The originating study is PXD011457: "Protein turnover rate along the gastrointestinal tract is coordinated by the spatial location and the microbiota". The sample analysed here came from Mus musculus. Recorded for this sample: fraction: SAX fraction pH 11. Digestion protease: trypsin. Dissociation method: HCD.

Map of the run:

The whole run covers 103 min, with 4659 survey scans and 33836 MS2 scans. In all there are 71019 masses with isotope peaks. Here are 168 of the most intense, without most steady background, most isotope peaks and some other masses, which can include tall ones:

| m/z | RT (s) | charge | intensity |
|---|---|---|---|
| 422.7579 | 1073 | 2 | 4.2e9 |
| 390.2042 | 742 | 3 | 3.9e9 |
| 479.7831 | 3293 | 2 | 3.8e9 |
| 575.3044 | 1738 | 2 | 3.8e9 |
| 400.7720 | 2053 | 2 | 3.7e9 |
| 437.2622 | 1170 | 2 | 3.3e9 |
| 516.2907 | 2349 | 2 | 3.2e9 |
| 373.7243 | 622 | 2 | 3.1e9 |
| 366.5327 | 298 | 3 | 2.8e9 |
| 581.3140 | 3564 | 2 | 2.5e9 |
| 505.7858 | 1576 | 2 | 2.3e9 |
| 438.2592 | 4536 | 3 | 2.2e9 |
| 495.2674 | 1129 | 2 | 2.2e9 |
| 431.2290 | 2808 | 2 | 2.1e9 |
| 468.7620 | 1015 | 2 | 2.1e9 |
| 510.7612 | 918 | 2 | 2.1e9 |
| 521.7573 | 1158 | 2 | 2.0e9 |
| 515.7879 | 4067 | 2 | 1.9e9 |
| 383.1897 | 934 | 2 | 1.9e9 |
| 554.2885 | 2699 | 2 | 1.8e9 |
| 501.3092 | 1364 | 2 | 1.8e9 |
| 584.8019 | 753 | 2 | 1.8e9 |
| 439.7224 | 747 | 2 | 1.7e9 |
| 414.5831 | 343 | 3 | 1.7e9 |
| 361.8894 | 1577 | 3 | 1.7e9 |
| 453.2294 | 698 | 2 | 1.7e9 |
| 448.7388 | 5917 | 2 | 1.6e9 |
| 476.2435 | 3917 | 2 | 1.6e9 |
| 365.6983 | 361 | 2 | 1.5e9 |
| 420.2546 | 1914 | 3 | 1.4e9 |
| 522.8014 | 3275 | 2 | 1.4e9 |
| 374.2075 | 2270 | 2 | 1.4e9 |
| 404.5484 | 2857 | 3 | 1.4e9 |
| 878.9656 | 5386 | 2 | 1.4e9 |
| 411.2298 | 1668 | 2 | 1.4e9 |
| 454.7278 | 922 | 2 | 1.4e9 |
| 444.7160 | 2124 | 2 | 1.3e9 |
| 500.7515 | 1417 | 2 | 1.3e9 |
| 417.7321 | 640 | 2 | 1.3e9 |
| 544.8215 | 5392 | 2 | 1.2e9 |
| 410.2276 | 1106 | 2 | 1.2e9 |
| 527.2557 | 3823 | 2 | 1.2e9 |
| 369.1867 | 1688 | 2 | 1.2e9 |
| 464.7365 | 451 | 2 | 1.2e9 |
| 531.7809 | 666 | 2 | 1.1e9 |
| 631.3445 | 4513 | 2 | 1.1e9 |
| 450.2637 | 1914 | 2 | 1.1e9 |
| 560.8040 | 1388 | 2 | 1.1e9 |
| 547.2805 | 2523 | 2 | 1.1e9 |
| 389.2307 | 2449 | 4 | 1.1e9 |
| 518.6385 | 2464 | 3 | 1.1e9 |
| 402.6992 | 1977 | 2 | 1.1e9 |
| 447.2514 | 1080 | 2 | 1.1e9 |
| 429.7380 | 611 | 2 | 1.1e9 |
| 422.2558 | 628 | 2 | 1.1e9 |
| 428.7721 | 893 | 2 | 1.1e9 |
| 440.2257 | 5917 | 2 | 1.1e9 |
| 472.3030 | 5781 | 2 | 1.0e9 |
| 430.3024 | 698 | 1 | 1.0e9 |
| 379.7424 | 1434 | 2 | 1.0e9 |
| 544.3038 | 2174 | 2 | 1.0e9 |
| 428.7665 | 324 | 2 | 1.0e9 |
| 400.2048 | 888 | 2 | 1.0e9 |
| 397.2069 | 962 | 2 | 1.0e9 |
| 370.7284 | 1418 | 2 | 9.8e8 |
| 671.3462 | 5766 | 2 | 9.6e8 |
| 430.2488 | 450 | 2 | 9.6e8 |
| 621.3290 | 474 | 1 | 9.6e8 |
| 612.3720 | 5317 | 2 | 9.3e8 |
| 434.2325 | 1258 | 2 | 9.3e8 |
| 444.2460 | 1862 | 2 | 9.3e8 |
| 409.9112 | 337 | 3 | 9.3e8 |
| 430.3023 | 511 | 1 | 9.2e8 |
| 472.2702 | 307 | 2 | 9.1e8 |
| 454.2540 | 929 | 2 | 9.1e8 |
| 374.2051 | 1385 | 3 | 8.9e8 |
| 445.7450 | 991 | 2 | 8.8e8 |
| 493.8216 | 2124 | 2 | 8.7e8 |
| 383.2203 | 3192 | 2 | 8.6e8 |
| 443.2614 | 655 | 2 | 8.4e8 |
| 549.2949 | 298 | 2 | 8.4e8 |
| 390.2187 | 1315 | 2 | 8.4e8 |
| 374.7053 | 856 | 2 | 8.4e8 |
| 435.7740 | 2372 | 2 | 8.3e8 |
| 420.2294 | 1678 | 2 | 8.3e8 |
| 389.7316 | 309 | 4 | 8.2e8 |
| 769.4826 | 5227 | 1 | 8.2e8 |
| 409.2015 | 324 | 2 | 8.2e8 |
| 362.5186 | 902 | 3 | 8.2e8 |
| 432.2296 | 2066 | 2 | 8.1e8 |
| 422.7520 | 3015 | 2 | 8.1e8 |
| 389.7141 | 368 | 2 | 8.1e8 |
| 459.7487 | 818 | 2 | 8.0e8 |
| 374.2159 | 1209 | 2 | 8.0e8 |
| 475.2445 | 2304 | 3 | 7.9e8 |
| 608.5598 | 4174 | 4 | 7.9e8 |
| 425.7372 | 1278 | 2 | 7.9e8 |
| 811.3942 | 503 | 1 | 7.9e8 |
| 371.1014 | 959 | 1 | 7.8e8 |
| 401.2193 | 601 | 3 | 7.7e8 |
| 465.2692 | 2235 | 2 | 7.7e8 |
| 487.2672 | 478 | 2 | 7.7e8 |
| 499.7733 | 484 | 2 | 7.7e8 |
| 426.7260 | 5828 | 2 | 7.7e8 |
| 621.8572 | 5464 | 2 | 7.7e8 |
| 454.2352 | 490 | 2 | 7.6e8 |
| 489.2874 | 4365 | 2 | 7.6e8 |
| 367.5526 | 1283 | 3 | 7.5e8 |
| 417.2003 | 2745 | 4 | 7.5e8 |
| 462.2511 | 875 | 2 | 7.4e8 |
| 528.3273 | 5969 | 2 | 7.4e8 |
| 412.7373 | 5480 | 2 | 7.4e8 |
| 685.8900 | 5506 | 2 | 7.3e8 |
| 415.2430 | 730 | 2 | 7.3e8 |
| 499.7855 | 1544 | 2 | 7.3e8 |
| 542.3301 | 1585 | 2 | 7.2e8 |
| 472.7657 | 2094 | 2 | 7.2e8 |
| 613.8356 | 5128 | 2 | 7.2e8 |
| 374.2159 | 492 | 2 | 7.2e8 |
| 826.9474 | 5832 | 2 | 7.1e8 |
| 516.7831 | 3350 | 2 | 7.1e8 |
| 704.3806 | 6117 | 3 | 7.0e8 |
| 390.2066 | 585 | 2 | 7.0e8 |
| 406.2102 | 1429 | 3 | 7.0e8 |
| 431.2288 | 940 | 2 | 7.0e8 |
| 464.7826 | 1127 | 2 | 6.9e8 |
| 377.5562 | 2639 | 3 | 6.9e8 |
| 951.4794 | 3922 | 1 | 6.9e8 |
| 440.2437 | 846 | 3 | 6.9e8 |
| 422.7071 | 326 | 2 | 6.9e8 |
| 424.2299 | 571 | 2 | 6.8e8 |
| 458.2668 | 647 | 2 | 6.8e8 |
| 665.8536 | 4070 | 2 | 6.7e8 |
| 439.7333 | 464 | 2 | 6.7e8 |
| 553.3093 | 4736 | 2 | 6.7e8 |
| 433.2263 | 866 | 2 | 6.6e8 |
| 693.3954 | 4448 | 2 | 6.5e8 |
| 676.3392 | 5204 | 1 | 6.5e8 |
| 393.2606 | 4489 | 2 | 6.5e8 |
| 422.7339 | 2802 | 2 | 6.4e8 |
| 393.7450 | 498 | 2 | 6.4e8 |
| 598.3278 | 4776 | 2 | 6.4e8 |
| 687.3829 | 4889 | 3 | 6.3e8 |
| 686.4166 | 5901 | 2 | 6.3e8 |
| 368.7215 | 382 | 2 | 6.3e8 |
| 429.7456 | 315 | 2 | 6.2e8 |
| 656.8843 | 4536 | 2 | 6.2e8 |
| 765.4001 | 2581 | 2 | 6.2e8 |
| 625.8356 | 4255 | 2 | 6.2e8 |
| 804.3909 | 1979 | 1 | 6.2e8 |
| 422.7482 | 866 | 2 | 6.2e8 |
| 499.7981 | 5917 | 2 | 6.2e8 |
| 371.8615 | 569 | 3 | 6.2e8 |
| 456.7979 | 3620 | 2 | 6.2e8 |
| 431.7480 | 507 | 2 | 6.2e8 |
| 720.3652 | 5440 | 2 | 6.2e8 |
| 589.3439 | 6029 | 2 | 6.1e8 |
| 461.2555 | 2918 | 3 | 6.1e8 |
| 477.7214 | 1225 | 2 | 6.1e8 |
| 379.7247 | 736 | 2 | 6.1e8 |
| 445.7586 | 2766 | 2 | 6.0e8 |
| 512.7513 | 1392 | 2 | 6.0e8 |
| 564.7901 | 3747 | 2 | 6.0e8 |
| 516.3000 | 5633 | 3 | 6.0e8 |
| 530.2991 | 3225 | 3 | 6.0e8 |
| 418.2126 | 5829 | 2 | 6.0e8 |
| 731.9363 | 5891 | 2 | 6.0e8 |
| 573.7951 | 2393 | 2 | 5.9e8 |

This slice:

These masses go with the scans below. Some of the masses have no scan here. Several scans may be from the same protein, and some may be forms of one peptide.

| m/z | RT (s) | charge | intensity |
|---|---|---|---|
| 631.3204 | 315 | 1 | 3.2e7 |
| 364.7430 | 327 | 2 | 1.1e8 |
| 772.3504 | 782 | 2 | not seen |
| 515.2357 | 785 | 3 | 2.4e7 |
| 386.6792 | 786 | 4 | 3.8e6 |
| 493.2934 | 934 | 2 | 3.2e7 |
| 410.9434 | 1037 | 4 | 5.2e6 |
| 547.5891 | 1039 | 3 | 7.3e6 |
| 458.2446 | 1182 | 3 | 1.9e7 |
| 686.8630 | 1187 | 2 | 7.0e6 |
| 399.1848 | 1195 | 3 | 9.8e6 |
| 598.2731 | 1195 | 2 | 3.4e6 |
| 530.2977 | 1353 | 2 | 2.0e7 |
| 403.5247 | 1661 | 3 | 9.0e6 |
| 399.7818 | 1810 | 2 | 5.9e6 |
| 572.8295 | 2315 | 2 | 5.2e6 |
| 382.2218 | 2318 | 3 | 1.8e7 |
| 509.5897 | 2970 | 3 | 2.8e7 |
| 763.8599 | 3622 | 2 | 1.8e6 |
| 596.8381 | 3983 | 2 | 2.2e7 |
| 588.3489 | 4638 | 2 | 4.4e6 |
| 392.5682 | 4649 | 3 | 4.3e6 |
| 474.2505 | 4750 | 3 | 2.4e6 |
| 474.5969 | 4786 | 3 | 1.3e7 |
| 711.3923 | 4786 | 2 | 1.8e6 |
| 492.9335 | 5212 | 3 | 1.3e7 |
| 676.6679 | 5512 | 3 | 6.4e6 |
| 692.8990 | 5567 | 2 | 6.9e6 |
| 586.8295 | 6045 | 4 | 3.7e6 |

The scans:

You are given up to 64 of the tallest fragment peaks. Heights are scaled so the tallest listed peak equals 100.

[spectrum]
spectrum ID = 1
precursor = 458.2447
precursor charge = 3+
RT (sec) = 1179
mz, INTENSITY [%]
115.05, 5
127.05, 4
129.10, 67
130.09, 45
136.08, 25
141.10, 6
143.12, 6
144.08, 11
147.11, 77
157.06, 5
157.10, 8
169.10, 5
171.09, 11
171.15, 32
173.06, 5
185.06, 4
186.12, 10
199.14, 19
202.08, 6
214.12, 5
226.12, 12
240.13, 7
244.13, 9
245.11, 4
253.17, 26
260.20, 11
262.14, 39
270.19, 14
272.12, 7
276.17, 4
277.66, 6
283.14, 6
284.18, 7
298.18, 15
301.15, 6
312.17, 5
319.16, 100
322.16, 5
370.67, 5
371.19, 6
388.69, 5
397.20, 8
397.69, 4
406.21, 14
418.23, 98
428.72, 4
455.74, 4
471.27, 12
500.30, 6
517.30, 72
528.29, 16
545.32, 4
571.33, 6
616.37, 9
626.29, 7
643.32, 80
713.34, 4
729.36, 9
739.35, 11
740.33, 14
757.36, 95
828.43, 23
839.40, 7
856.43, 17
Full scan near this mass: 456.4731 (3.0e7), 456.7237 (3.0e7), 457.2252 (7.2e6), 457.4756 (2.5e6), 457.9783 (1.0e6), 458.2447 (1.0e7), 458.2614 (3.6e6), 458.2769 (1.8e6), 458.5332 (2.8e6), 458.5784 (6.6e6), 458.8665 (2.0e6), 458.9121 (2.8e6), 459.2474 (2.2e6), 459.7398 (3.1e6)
Candidate peptides: {"LRSNGDNVVVGDK": 0.99}
Explained peaks: y1-18 129.10 | y1-17 130.09 | y1 147.11 | internal VG 157.10 | internal VV-28 171.15 | internal GD 173.06 | internal NV-28 186.12 | internal VV 199.14 | internal SN 202.08 | internal NV 214.12 | y2-18 244.13 | y2-17 245.11 | b2-17 253.17 | y2 262.14 | b2 270.19 | internal VGD 272.12 | y3-18 301.15 | y3 319.16 | b6^2 322.16 | b7-17^2 370.67 | internal VVGD 371.19 | y4 418.23 | b8^2 428.72 | b4 471.27 | a5 500.30 | y5 517.30 | b5 528.29 | y6 616.37 | b6-17 626.29 | b6 643.32 | a7 729.36 | b7-18 739.35 | b7-17 740.33 | b7 757.36 | a8 828.43 | b8-17 839.40 | b8 856.43

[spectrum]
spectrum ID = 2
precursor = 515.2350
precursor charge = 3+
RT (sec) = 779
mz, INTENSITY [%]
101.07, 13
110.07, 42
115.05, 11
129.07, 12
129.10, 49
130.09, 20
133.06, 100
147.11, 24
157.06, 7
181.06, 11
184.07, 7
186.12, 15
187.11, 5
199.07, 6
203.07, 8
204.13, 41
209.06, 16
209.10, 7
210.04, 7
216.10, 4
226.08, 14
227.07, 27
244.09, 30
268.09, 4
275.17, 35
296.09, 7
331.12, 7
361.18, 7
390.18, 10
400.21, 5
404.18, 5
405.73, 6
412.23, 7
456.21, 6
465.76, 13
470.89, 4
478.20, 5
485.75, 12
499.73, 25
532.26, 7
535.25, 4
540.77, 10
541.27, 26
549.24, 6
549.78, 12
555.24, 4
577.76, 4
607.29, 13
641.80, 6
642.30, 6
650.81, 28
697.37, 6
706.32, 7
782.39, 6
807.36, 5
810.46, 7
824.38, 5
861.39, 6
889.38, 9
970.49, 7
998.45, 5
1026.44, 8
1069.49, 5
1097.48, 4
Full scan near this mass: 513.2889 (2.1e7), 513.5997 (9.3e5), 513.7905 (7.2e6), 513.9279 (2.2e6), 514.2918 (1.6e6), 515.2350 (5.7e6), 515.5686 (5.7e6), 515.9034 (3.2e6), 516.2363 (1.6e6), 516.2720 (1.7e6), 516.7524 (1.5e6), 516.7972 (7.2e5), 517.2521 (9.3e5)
Candidate peptides: {"DQSDQC(+57.02)LREHAGK": 0.99}
Explained peaks: immonium Q 101.07 | immonium H 110.07 | internal AG 129.07 | y1-18 129.10 | y1-17 130.09 | y1 147.11 | y2-18 186.12 | y2-17 187.11 | internal SD 203.07 | y2 204.13 | internal HA 209.10 | a2 216.10 | b2-18 226.08 | b2-17 227.07 | b2 244.09 | y3 275.17 | b3 331.12 | y7^2 405.73 | y4 412.23 | y8^2 485.75 | y9-18^2 540.77 | y9^2 549.78 | y10^2 607.29 | y11-18^2 641.80 | y11-17^2 642.30 | y11^2 650.81 | y6 697.37 | y12-17^2 706.32 | y7 810.46 | y8 970.49

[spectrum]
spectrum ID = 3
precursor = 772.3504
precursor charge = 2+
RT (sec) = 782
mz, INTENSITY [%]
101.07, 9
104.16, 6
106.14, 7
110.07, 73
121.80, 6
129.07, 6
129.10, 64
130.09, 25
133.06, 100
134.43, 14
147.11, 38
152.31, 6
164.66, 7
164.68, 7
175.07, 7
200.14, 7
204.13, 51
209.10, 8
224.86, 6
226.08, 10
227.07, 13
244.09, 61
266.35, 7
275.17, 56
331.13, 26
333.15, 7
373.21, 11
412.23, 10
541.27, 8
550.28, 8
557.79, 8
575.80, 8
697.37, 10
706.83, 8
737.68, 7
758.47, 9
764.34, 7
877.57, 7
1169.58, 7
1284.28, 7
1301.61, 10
Same neutral mass as scan 2, in a different charge state and at about the same time. Shared peaks include that scan's b2, b3, y1, y2, y3, y4 and y6.
Candidate peptides: {"DQSDQC(+57.02)LREHAGK": 0.99}
Explained peaks: immonium Q 101.07 | immonium H 110.07 | internal AG 129.07 | y1-18 129.10 | y1-17 130.09 | y1 147.11 | y2 204.13 | internal HA 209.10 | b2-18 226.08 | b2-17 227.07 | b2 244.09 | y3 275.17 | b3 331.13 | y4 412.23 | y5 541.27 | y6 697.37

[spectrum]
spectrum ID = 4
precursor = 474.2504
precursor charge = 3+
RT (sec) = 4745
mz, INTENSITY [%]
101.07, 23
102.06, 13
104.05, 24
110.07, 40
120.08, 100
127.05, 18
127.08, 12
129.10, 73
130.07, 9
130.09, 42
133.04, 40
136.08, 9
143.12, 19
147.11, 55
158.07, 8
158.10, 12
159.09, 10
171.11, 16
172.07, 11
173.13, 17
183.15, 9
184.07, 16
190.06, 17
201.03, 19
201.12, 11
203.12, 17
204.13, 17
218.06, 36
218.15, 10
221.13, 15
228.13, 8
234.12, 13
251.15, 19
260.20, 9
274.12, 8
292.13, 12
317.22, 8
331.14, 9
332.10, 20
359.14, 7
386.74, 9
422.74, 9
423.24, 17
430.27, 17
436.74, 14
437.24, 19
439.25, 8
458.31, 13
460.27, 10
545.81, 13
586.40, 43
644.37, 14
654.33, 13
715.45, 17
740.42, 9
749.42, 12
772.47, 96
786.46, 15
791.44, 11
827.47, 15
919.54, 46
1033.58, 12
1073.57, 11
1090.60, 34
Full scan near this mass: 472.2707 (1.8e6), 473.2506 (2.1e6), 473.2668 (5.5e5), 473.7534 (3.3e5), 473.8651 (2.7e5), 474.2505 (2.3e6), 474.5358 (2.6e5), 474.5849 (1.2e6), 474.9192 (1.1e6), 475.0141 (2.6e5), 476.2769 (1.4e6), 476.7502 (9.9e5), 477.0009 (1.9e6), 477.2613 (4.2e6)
Candidate peptides: {"IGC(+57.02)GNFGELRLGK": 0.99}
Explained peaks: immonium E 102.06 | immonium F 120.08 | y1-18 129.10 | y1-17 130.09 | immonium C(cam) 133.04 | a2 143.12 | y1 147.11 | b2 171.11 | internal GN 172.07 | internal GC(+57.02)-28 190.06 | y2 204.13 | internal GC(+57.02) 218.06 | y3 317.22 | b3 331.14 | internal C(+57.02)GN 332.10 | y7^2 386.74 | y8^2 460.27 | y10^2 545.81 | y5 586.40 | y12^2 654.33 | y6 715.45 | y7 772.47 | y8 919.54 | y9 1033.58 | y10-17 1073.57 | y10 1090.60

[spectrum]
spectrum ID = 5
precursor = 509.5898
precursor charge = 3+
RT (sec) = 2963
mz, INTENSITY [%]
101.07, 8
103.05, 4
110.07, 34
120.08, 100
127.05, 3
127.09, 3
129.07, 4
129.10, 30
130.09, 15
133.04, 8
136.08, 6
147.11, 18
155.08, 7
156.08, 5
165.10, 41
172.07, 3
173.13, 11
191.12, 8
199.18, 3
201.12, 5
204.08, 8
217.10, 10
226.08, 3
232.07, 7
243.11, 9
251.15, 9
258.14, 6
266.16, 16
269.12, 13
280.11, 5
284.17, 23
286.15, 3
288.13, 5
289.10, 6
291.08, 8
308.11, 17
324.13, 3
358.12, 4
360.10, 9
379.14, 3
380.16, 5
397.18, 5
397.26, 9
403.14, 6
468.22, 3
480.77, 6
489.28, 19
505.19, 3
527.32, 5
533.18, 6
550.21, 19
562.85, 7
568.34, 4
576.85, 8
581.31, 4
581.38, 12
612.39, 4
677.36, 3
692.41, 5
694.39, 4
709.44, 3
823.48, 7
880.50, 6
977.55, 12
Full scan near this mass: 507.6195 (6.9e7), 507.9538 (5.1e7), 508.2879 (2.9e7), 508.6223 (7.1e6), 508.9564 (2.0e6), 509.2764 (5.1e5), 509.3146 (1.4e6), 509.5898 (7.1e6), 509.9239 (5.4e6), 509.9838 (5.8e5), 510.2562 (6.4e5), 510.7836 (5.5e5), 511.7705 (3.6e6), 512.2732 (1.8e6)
Candidate peptides: {"FC(+57.02)AGNPGNQALLHK": 0.99}
Explained peaks: immonium Q 101.07 | immonium H 110.07 | immonium F 120.08 | internal PG-28 127.09 | internal AG 129.07 | y1-18 129.10 | y1-17 130.09 | immonium C(cam) 133.04 | y1 147.11 | internal PG 155.08 | internal GN 172.07 | internal C(+57.02)A-28 204.08 | internal C(+57.02)A 232.07 | internal NQ 243.11 | internal LH 251.15 | y2-18 266.16 | internal GNP 269.12 | a2 280.11 | y2 284.17 | internal C(+57.02)AG 289.10 | b2 308.11 | b3 379.14 | internal PGNQ 397.18 | y3 397.26 | internal C(+57.02)AGN 403.14 | internal PGNQA 468.22 | y9-17^2 480.77 | y9^2 489.28 | b5-17 533.18 | b5 550.21 | internal PGNQAL 581.31 | y5 581.38 | y6-17 692.41 | y6 709.44 | y7 823.48 | y8 880.50 | y9 977.55

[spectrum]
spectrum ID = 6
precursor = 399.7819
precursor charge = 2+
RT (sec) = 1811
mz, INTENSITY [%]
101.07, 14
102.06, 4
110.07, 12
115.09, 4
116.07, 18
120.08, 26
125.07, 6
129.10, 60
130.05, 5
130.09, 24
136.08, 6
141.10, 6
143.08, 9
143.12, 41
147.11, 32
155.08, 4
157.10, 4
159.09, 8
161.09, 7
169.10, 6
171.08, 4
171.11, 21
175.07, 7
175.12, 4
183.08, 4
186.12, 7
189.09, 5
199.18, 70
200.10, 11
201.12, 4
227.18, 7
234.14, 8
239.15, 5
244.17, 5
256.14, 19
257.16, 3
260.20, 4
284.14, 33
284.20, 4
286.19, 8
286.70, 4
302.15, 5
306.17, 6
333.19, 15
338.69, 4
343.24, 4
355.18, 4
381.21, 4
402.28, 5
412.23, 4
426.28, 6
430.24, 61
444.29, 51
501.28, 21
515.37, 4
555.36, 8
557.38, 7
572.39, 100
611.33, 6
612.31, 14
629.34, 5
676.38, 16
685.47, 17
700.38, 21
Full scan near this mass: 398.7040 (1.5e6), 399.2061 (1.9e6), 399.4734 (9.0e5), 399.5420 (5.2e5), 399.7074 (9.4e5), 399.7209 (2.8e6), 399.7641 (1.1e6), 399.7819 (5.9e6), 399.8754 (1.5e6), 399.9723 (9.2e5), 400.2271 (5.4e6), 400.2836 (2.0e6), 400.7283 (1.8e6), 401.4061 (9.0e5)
Candidate peptides: {"LIGLVRK": 0.98}
Explained peaks: y1-18 129.10 | y1-17 130.09 | y1 147.11 | a2 199.18 | b2 227.18 | b3 284.20 | y2-17 286.19 | y5^2 286.70 | y6^2 343.24 | y3 402.28 | internal GLVR 426.28 | y4 515.37 | y5-17 555.36 | y5 572.39 | y6 685.47

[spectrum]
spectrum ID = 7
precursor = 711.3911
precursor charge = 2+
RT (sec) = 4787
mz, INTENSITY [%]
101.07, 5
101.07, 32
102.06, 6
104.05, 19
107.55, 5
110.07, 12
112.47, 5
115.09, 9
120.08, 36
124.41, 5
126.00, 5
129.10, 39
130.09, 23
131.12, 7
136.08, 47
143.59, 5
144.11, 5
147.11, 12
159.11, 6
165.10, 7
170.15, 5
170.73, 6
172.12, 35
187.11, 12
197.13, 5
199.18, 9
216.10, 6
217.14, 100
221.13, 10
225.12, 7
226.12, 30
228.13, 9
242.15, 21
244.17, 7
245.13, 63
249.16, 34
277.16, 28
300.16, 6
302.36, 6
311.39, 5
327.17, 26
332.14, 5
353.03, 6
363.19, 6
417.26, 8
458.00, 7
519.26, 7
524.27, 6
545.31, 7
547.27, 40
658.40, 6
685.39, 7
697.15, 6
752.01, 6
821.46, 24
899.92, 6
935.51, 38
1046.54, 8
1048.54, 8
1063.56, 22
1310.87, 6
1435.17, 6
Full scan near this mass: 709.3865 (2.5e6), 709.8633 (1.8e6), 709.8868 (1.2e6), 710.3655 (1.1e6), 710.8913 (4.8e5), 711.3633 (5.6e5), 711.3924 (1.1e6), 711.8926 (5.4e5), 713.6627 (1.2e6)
Candidate peptides: {"MLLQNYLQNRK picked at isotope +1": 0.99}
Explained peaks: immonium Q 101.07 | immonium M 104.05 | y1-18 129.10 | y1-17 130.09 | immonium Y 136.08 | y1 147.11 | a2 217.14 | b2 245.13 | y3 417.26 | internal LQNY 519.26 | y4 545.31 | y5 658.40 | y6 821.46 | y7 935.51 | y8-17 1046.54 | y8 1063.56

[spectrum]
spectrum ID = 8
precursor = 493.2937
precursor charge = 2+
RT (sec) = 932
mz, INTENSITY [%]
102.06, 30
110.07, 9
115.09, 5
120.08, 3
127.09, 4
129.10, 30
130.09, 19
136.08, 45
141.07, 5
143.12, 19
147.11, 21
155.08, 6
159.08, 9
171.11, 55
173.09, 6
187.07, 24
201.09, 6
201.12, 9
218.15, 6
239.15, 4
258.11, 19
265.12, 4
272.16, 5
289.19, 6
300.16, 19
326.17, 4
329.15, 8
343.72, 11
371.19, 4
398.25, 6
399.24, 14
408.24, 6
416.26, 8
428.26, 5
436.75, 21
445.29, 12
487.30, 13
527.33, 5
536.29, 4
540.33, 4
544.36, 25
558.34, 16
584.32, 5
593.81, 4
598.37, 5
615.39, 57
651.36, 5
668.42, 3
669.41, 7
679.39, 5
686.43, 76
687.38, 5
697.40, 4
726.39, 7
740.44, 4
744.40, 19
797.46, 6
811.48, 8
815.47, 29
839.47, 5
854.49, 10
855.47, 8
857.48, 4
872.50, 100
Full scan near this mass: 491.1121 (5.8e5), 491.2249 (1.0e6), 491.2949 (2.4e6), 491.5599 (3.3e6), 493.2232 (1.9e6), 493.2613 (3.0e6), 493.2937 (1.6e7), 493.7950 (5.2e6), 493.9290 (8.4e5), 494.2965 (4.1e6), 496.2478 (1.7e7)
Candidate peptides: {"LGEAAVRAAK": 0.99}
Explained peaks: immonium E 102.06 | y1-18 129.10 | y1-17 130.09 | a2 143.12 | y1 147.11 | internal GE-28 159.08 | b2 171.11 | internal EA-28 173.09 | internal GE 187.07 | internal EA 201.09 | y2-17 201.12 | y2 218.15 | internal GEA 258.11 | a3 272.16 | y3 289.19 | b3 300.16 | internal GEAA 329.15 | y7^2 343.72 | b4 371.19 | internal AAVR 398.25 | y8-18^2 399.24 | y8^2 408.24 | y4-17 428.26 | y9^2 436.75 | y4 445.29 | y5-17 527.33 | y5 544.36 | y6-17 598.37 | y6 615.39 | b7-18 679.39 | y7 686.43 | b7 697.40 | y8-18 797.46 | a9 811.48 | y8 815.47 | b9 839.47 | y9-18 854.49 | y9-17 855.47 | y9 872.50

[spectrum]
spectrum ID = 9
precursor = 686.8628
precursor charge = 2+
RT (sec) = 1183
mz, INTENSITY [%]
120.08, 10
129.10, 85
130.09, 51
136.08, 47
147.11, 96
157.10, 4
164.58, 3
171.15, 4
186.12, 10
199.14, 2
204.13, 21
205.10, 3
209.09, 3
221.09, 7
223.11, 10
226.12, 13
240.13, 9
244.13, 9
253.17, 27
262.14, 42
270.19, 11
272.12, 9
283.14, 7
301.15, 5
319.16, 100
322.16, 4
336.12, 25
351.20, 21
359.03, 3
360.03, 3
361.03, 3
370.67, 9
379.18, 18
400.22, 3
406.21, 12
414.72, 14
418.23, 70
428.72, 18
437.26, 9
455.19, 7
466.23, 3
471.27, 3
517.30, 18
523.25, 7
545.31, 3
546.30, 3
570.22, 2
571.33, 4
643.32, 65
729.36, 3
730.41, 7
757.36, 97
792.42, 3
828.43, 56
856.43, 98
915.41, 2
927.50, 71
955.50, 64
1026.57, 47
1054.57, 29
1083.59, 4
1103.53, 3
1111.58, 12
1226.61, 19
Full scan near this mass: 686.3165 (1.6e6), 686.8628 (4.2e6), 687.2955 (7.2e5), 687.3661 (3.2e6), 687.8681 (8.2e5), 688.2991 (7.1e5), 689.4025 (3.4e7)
Same neutral mass as scan 1, in a different charge state and at about the same time. The peaks in common include that scan's b7, b8, b8^2, y1, y2, y3, y4 and y5.
Candidate peptides: {"LRSNGDNVVVGDK": 0.99}
Explained peaks: y1-18 129.10 | y1-17 130.09 | y1 147.11 | internal VG 157.10 | internal VV-28 171.15 | internal VV 199.14 | y2-18 244.13 | b2-17 253.17 | y2 262.14 | b2 270.19 | internal VGD 272.12 | y3-18 301.15 | y3 319.16 | b6^2 322.16 | b7-17^2 370.67 | b7^2 379.18 | y4-18 400.22 | y4 418.23 | b8^2 428.72 | b4 471.27 | y5 517.30 | b6 643.32 | a7 729.36 | y7 730.41 | b7 757.36 | a8 828.43 | b8 856.43 | a9 927.50 | b9 955.50 | a10 1026.57 | b10 1054.57 | a11 1083.59 | y11 1103.53 | b11 1111.58 | b12 1226.61

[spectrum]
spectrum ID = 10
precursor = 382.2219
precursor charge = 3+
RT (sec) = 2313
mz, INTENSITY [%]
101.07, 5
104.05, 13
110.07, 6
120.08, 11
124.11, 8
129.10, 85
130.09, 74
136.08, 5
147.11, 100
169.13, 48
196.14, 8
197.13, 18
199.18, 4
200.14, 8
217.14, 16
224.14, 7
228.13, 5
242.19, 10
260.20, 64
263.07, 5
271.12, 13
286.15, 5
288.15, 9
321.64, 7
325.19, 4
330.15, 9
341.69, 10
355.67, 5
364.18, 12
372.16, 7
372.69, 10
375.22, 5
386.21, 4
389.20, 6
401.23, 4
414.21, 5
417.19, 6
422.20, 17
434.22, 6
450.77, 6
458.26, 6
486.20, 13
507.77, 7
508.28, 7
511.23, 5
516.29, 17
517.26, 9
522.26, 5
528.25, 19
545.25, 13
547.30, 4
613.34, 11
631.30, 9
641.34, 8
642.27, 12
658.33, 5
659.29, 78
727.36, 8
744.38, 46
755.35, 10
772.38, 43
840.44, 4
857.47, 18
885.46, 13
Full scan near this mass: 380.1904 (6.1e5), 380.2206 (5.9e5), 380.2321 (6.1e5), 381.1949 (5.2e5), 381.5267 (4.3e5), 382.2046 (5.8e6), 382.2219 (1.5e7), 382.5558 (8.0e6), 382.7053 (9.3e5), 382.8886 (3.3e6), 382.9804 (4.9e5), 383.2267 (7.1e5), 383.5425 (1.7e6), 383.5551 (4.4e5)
Candidate peptides: {"LMREQNILK": 0.99}
Explained peaks: immonium Q 101.07 | immonium M 104.05 | y1-18 129.10 | y1-17 130.09 | y1 147.11 | a2 217.14 | y2-18 242.19 | y2 260.20 | b3 401.23 | internal REQ 414.21 | internal MRE 417.19 | y7^2 450.77 | y8-17^2 507.77 | y8-17^2 iso1 508.28 | y8^2 516.29 | internal REQN 528.25 | internal MREQ 545.25 | b5 658.33 | a6 744.38 | b6-17 755.35 | b6 772.38 | a7 857.47 | b7 885.46

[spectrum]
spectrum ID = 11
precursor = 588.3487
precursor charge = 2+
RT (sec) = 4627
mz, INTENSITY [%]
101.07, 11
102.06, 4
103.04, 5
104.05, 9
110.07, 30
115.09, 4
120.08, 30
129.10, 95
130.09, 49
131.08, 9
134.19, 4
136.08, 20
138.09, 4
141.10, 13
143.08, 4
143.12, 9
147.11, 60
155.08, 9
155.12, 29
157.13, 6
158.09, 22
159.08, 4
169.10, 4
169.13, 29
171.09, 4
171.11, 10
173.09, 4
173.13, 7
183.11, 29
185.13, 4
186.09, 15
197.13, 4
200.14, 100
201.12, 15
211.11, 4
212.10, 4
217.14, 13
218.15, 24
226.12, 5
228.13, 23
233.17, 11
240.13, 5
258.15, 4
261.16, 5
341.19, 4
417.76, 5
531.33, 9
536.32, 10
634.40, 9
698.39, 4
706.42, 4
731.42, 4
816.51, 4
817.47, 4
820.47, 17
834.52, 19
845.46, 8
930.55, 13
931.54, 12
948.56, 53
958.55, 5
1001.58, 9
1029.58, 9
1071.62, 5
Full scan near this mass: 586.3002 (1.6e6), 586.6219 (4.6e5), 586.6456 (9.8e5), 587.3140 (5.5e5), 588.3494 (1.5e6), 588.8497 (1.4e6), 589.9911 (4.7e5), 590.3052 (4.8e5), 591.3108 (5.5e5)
Candidate peptides: {"NLNSLRFLAK": 0.99}
Explained peaks: immonium F 120.08 | y1-18 129.10 | y1-17 130.09 | y1 147.11 | internal LA-28 157.13 | internal LA 185.13 | a2 200.14 | y2-17 201.12 | b2-17 211.11 | y2 218.15 | b2 228.13 | internal FL-28 233.17 | internal FL 261.16 | b6-17^2 341.19 | y7^2 417.76 | y9^2 531.33 | y5 634.40 | b6 698.39 | y7-18 816.51 | a7 817.47 | y7 834.52 | b7 845.46 | y8-18 930.55 | y8-17 931.54 | y8 948.56 | b8 958.55 | a9 1001.58 | b9 1029.58

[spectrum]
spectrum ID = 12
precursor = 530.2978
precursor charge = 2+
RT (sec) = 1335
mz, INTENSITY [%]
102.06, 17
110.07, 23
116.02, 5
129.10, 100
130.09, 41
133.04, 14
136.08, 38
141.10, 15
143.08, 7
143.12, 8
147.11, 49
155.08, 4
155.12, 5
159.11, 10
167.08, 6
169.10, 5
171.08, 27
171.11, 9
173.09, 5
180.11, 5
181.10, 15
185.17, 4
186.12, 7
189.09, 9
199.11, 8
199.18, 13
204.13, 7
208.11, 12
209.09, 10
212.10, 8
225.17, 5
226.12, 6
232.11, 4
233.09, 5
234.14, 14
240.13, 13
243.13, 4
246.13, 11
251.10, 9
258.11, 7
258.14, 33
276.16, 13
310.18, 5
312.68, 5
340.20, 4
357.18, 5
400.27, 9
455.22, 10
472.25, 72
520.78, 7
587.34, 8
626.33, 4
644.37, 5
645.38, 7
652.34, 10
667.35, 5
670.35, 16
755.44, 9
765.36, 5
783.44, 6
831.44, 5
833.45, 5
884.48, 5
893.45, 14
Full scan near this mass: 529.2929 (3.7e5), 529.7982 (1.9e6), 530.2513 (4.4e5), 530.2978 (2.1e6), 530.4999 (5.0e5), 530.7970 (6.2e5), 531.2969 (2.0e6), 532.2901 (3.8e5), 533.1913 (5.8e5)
Candidate peptides: {"RLSDPTLEK picked at isotope +1": 0.98}
Explained peaks: immonium E 102.06 | y1-18 129.10 | y1-17 130.09 | y1 147.11 | y2-18 258.14 | y2 276.16 | b3-17 340.20 | b4-17 455.22 | b4 472.25 | y5 587.34 | b6-18 652.34 | b6 670.35 | a7 755.44 | b7 783.44

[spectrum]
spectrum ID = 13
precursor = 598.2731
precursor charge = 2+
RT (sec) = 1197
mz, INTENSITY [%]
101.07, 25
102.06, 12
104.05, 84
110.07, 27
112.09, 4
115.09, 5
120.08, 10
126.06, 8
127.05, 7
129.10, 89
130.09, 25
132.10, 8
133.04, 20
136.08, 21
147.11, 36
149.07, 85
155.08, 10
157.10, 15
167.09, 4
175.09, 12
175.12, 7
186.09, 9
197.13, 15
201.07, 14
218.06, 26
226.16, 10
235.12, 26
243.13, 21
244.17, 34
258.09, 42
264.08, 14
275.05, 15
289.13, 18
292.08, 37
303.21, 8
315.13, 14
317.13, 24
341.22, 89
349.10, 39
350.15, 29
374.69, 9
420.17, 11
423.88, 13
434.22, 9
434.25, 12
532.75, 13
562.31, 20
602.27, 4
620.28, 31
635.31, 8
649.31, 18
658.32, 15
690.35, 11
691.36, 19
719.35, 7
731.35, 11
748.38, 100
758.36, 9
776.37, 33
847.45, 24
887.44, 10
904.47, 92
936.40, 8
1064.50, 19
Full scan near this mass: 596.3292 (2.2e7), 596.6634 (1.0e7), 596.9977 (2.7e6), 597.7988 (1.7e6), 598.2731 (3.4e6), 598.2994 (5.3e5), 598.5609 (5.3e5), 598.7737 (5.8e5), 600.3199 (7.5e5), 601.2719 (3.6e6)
Candidate peptides: {"MC(+57.02)GVGEQMRK": 0.99}
Explained peaks: immonium Q 101.07 | immonium E 102.06 | immonium M 104.05 | immonium R-17 112.09 | y1-18 129.10 | y1-17 130.09 | immonium C(cam) 133.04 | y1 147.11 | a2 264.08 | b2 292.08 | y2 303.21 | internal GEQ 315.13 | internal C(+57.02)GV 317.13 | b3 349.10 | y6^2 374.69 | y3 434.25 | y9^2 532.75 | y4 562.31 | y5 691.36 | y6-17 731.35 | y6 748.38 | y7 847.45 | y8-17 887.44 | y8 904.47 | y9 1064.50

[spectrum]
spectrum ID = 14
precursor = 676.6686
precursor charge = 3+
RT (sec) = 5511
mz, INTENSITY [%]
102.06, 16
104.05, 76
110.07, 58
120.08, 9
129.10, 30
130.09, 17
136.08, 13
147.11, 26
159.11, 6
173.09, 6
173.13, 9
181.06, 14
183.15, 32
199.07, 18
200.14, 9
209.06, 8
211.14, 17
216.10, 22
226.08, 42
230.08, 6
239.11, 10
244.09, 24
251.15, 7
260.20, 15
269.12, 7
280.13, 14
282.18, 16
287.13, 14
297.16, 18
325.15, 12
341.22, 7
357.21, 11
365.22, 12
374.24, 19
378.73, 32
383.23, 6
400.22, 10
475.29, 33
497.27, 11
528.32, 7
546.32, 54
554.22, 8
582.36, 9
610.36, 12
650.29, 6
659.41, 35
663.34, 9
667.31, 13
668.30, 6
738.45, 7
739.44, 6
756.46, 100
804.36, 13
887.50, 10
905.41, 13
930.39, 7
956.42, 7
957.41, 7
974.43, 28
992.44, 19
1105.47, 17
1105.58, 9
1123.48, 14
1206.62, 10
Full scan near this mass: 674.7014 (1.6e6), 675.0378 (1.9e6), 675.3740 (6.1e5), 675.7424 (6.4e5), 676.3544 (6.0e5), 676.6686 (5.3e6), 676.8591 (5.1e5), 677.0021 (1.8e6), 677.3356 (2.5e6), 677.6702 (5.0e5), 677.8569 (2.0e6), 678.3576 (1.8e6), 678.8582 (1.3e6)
Candidate peptides: {"ENVDNLHTSMMPLATNLK": 0.99}
Explained peaks: a1 102.06 | immonium M 104.05 | immonium H 110.07 | y1-18 129.10 | y1-17 130.09 | y1 147.11 | internal AT 173.09 | internal PL-28 183.15 | internal PL 211.14 | a2 216.10 | b2-18 226.08 | internal DN 230.08 | internal HT 239.11 | b2 244.09 | internal LH 251.15 | y2 260.20 | internal ATN-18 269.12 | internal PLA 282.18 | internal ATN 287.13 | b3-18 325.15 | y3-17 357.21 | y3 374.24 | y7^2 378.73 | internal PLAT 383.23 | internal LATN 400.22 | y4 475.29 | internal PLATN 497.27 | y5-18 528.32 | y5 546.32 | b5-18 554.22 | internal PLATNL 610.36 | y6 659.41 | y12-18^2 663.34 | b6-18 667.31 | y7-18 738.45 | y7-17 739.44 | y7 756.46 | b7-18 804.36 | y8 887.50 | b8-18 905.41 | b9-18 992.44 | y10 1105.58 | b10-18 1123.48 | y11 1206.62

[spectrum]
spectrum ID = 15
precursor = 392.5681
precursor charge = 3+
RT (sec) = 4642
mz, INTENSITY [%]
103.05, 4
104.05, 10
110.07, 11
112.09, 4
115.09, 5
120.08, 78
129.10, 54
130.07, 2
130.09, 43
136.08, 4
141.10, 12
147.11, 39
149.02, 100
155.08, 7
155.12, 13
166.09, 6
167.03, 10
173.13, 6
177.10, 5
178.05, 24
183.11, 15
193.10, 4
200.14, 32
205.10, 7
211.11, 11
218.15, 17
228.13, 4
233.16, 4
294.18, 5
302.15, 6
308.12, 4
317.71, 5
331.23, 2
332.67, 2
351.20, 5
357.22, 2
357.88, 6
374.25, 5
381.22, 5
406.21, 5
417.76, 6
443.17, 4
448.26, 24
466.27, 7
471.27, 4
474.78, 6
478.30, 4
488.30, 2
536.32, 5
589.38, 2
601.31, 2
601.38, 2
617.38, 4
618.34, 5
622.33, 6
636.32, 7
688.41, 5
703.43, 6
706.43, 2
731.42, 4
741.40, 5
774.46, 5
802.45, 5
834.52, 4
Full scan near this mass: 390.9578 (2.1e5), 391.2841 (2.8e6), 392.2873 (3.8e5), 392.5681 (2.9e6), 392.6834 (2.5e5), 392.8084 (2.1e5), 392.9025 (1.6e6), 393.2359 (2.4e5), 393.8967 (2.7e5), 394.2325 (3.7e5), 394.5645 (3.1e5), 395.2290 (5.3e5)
The same neutral mass as scan 11, at another charge and at about the same time. The peaks in common include scan 11's b2, y1, y2, y7 and y7^2.
Candidate peptides: {"NLNSLRFLAK": 0.99}
Explained peaks: immonium R-17 112.09 | immonium F 120.08 | y1-18 129.10 | y1-17 130.09 | y1 147.11 | a2 200.14 | b2-17 211.11 | y2 218.15 | b2 228.13 | y5^2 317.71 | y3 331.23 | internal SLR 357.22 | y6^2 374.25 | y7^2 417.76 | y8-17^2 466.27 | b8-17^2 471.27 | y8^2 474.78 | y4 478.30 | internal RFLA 488.30 | y5-17 617.38 | y7 834.52

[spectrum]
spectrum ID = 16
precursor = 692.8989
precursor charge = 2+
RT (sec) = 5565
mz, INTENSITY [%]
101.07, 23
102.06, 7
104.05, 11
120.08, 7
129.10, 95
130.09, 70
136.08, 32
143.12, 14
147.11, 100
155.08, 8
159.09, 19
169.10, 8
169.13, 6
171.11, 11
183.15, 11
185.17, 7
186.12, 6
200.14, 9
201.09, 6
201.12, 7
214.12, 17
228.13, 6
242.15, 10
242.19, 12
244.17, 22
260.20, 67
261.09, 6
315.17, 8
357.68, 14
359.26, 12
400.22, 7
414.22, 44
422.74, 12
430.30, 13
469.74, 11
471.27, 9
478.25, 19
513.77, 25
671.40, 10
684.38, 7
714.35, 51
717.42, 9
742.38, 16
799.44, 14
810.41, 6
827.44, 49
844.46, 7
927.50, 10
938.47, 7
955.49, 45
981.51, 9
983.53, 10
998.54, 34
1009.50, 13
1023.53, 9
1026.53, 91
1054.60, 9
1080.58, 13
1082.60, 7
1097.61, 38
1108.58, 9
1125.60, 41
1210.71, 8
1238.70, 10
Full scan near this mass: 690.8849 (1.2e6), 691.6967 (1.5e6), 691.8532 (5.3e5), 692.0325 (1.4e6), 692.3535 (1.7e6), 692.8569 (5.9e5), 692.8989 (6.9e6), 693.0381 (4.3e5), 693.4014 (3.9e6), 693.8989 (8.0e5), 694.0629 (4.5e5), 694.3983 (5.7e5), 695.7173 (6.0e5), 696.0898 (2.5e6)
Candidate peptides: {"KDEALARQAAALK": 0.30}
Explained peaks: immonium Q 101.07 | immonium E 102.06 | y1-18 129.10 | y1-17 130.09 | y1 147.11 | internal AAA 214.12 | y2-18 242.19 | y2 260.20 | precursor-17^2 684.38 | b9 983.53 | a11 1097.61 | b11-17 1108.58 | b11 1125.60 | b12 1238.70

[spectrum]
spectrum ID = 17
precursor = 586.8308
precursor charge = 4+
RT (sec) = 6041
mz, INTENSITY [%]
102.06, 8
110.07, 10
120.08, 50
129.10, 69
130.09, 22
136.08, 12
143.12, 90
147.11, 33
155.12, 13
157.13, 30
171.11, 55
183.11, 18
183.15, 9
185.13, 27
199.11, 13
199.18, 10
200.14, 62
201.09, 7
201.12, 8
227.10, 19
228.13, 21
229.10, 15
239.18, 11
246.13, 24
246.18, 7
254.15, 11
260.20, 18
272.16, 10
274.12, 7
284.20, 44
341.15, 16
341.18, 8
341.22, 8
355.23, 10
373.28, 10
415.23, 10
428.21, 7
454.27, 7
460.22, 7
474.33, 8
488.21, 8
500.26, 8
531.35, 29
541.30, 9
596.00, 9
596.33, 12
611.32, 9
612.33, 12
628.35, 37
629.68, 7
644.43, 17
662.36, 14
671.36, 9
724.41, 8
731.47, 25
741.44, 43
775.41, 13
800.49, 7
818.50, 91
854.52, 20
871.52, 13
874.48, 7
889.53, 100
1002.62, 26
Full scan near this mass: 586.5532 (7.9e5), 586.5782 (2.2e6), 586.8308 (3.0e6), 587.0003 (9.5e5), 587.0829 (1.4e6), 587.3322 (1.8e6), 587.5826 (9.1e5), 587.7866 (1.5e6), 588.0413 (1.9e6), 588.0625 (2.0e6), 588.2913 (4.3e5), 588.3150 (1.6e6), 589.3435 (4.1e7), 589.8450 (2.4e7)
Candidate peptides: {"NLIYRDVKPENFLIGRPGNK picked at isotope +1": 0.99}
Explained peaks: immonium E 102.06 | immonium F 120.08 | y1-18 129.10 | y1-17 130.09 | immonium Y 136.08 | y1 147.11 | a2 200.14 | b2 228.13 | internal LIG 284.20 | internal PEN 341.15 | b3 341.22 | y4 415.23 | internal VKPE 454.27 | internal PENF 488.21 | y6-17 611.32 | y6-17 iso1 612.33 | y6 628.35 | y12-18^2 662.36 | y12^2 671.36 | y7-17 724.41 | y7 741.44 | b6 775.41 | y8 854.52 | b7 874.48

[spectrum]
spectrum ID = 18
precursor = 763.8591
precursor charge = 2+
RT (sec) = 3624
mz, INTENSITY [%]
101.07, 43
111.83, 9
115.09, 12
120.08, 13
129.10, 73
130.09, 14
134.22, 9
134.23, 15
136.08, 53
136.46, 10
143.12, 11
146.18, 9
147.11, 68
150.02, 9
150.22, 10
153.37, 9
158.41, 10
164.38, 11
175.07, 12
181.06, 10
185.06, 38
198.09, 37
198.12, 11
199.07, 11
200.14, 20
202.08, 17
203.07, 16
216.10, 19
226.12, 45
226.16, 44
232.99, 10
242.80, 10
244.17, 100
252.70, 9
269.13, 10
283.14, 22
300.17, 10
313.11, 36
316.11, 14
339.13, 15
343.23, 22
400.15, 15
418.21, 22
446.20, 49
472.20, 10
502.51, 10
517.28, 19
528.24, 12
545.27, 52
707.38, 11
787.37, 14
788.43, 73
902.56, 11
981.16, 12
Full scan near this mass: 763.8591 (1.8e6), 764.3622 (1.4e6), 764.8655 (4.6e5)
Candidate peptides: no reliable match

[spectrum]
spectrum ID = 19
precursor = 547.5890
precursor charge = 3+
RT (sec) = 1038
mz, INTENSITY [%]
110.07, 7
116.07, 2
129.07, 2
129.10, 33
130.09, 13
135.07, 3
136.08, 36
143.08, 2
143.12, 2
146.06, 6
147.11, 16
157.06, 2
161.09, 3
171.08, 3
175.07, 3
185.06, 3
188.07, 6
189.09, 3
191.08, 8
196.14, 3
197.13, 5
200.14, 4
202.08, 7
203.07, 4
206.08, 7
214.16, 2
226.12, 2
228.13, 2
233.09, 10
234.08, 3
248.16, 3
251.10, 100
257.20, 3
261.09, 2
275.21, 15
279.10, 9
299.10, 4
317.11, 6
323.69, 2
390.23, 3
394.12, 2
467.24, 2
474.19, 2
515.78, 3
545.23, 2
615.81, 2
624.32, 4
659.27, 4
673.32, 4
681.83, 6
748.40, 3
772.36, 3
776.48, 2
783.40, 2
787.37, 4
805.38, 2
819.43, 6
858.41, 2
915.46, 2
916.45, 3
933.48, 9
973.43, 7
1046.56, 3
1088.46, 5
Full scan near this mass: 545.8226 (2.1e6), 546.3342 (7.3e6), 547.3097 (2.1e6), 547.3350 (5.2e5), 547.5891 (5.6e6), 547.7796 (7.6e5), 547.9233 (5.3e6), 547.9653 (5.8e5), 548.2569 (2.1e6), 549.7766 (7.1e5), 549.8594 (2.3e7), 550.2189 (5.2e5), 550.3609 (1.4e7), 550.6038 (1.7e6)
Candidate peptides: {"DYDSNLNASRDDKK": 0.99}
Explained peaks: y1-18 129.10 | y1-17 130.09 | immonium Y 136.08 | y1 147.11 | internal DS-28 175.07 | internal DS-18 185.06 | internal NL-28 200.14 | internal SN 202.08 | internal DS 203.07 | internal NL 228.13 | a2 251.10 | y2-18 257.20 | b2-18 261.09 | y2 275.21 | b2 279.10 | internal DSN-18 299.10 | internal DSN 317.11 | y3 390.23 | b3 394.12 | y8^2 467.24 | internal SRDD 474.19 | y11-17^2 615.81 | y11^2 624.32 | y12-17^2 673.32 | y12^2 681.83 | y6 748.40 | y7 819.43 | y8-18 915.46 | y8-17 916.45 | y8 933.48 | y9 1046.56

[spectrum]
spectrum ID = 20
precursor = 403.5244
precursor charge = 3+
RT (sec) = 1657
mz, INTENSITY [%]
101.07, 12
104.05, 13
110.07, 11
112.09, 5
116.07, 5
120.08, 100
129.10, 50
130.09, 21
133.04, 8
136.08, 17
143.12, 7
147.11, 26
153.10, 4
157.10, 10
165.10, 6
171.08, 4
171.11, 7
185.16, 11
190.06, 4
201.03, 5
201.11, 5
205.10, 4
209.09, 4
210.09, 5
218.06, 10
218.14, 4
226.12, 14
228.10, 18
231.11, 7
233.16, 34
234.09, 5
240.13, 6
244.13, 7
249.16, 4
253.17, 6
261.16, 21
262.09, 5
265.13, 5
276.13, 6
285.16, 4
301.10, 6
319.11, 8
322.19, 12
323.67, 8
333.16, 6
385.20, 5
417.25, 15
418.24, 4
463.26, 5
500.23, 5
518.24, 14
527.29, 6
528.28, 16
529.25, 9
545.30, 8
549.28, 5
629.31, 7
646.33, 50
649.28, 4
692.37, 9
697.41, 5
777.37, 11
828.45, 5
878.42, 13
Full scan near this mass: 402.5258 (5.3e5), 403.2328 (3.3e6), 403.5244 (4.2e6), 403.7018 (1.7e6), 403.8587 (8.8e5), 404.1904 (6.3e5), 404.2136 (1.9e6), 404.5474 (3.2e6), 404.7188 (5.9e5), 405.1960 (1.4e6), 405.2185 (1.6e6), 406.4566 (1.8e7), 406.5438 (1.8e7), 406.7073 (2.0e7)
Candidate peptides: {"LGC(+57.02)TMPMRDK": 0.99}
Explained peaks: immonium M 104.05 | immonium R-17 112.09 | y1-18 129.10 | y1-17 130.09 | immonium C(cam) 133.04 | a2 143.12 | y1 147.11 | b2-18 153.10 | b2 171.11 | y2-18 244.13 | internal GC(+57.02)T-18 301.10 | internal GC(+57.02)T 319.11 | y5^2 323.67 | internal PMR 385.20 | y3 418.24 | internal PMRD 500.23 | y4 549.28 | y5-17 629.31 | y5 646.33 | y6 777.37 | y7 878.42

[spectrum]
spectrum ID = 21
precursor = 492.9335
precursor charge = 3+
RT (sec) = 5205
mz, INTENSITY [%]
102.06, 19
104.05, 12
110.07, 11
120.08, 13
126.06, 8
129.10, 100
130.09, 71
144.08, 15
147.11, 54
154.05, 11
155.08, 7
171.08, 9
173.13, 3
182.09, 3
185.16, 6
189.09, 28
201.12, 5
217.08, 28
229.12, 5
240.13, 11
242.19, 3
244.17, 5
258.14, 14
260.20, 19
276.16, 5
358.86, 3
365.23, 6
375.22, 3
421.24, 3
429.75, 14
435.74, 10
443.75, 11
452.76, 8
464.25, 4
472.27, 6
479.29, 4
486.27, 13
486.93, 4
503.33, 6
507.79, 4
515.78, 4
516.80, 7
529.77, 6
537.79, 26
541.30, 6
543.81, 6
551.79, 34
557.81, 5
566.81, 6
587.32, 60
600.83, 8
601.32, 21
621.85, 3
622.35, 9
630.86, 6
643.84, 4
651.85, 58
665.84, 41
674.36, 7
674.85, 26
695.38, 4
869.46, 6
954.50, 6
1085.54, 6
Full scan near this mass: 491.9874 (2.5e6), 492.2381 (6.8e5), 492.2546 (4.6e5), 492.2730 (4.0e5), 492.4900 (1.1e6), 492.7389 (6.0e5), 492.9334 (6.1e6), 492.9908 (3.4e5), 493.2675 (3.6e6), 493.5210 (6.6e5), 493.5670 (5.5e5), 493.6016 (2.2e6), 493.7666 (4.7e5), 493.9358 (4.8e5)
Candidate peptides: {"SELDRLRTMVEK": 0.99}
Explained peaks: immonium E 102.06 | immonium M 104.05 | y1-18 129.10 | y1-17 130.09 | y1 147.11 | a2 189.09 | internal LD-28 201.12 | b2 217.08 | internal LD 229.12 | y2-18 258.14 | y2 276.16 | y3 375.22 | b7^2 435.74 | b8^2 486.27 | precursor-18^3 486.93 | y8^2 516.80 | b9^2 551.79 | b10^2 601.32 | y10-18^2 621.85 | y10-17^2 622.35 | y10^2 630.86 | b11^2 665.84 | y11^2 695.38 | b8-17 954.50 | b9-17 1085.54

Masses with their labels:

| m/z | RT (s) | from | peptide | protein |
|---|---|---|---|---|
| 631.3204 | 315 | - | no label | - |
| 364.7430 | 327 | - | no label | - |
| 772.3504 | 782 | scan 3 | DQSDQC(+57.02)LREHAGK | Mccc1 |
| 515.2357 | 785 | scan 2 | DQSDQC(+57.02)LREHAGK | Mccc1 |
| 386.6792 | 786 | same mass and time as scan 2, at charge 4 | DQSDQC(+57.02)LREHAGK | Mccc1 |
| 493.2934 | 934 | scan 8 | LGEAAVRAAK | Mccc1 |
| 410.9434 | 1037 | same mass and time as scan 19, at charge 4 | DYDSNLNASRDDKK | Itpr3 |
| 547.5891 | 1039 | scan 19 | DYDSNLNASRDDKK | Itpr3 |
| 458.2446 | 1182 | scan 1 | LRSNGDNVVVGDK | Itpr3 |
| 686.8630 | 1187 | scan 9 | LRSNGDNVVVGDK | Itpr3 |
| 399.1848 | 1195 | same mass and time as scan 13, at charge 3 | MC(+57.02)GVGEQMRK | Itpr3 |
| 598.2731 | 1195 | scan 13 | MC(+57.02)GVGEQMRK | Itpr3 |
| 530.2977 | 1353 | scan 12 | RLSDPTLEK picked at isotope +1 | Itpr3 |
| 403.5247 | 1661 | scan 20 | LGC(+57.02)TMPMRDK | Gatb |
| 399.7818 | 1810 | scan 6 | LIGLVRK | Gatb |
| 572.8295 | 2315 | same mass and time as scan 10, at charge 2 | LMREQNILK | Itpr3 (or a close relative) |
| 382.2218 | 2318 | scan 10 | LMREQNILK | Itpr3 (or a close relative) |
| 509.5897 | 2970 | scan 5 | FC(+57.02)AGNPGNQALLHK | Itpr3 |
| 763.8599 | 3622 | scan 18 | no label | - |
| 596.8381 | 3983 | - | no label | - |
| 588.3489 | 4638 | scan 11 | NLNSLRFLAK | Gatb |
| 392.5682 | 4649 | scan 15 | NLNSLRFLAK | Gatb |
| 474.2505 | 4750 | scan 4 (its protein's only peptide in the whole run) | IGC(+57.02)GNFGELRLGK | Csnk1g3 (or a close relative) (rests on one peptide) |
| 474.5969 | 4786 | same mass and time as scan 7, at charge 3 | MLLQNYLQNRK picked at isotope +1 | Itpr3 |
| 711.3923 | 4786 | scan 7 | MLLQNYLQNRK picked at isotope +1 | Itpr3 |
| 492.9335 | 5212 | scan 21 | SELDRLRTMVEK | Itpr3 |
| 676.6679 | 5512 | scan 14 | ENVDNLHTSMMPLATNLK | Apoa4 |
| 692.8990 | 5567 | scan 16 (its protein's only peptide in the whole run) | KDEALARQAAALK (only a guess) | Predicted gene 1043 (A0A338P719), if the peptide is right (rests on one peptide) |
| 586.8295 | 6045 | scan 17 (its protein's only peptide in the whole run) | NLIYRDVKPENFLIGRPGNK picked at isotope +1 | Csnk1g3 (rests on one peptide) |

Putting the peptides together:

- Scans 1, 5, 7, 9, 10, 12, 13, 19 and 21: 8 peptides of Inositol 1,4,5-trisphosphate-gated calcium channel ITPR3 (Itpr3, P70227). These scans cover residues 170-182, 508-516, 814-827, 1112-1123, 1182-1191, 1235-1248, 1458-1466 and 1689-1699 of its 2670 residues. 1 of the peptides could also come from a close relative.
- Scans 2, 3 and 8: 2 peptides of Methylcrotonoyl-CoA carboxylase subunit alpha, mitochondrial (Mccc1, Q99MR8). These scans cover residues 181-193 and 298-307 of its 717 residues.
- Scans 4 and 17: 2 peptides of Casein kinase I isoform gamma-3 (Csnk1g3, Q8C4X2). These scans cover residues 49-61 and 157-176 of its 424 residues. 1 of the peptides could also come from a close relative.
- Scans 6, 11, 15 and 20: 3 peptides of Glutamyl-tRNA(Gln) amidotransferase subunit B, mitochondrial (Gatb, Q99JT1). These scans cover residues 281-290, 320-329 and 530-536 of its 557 residues.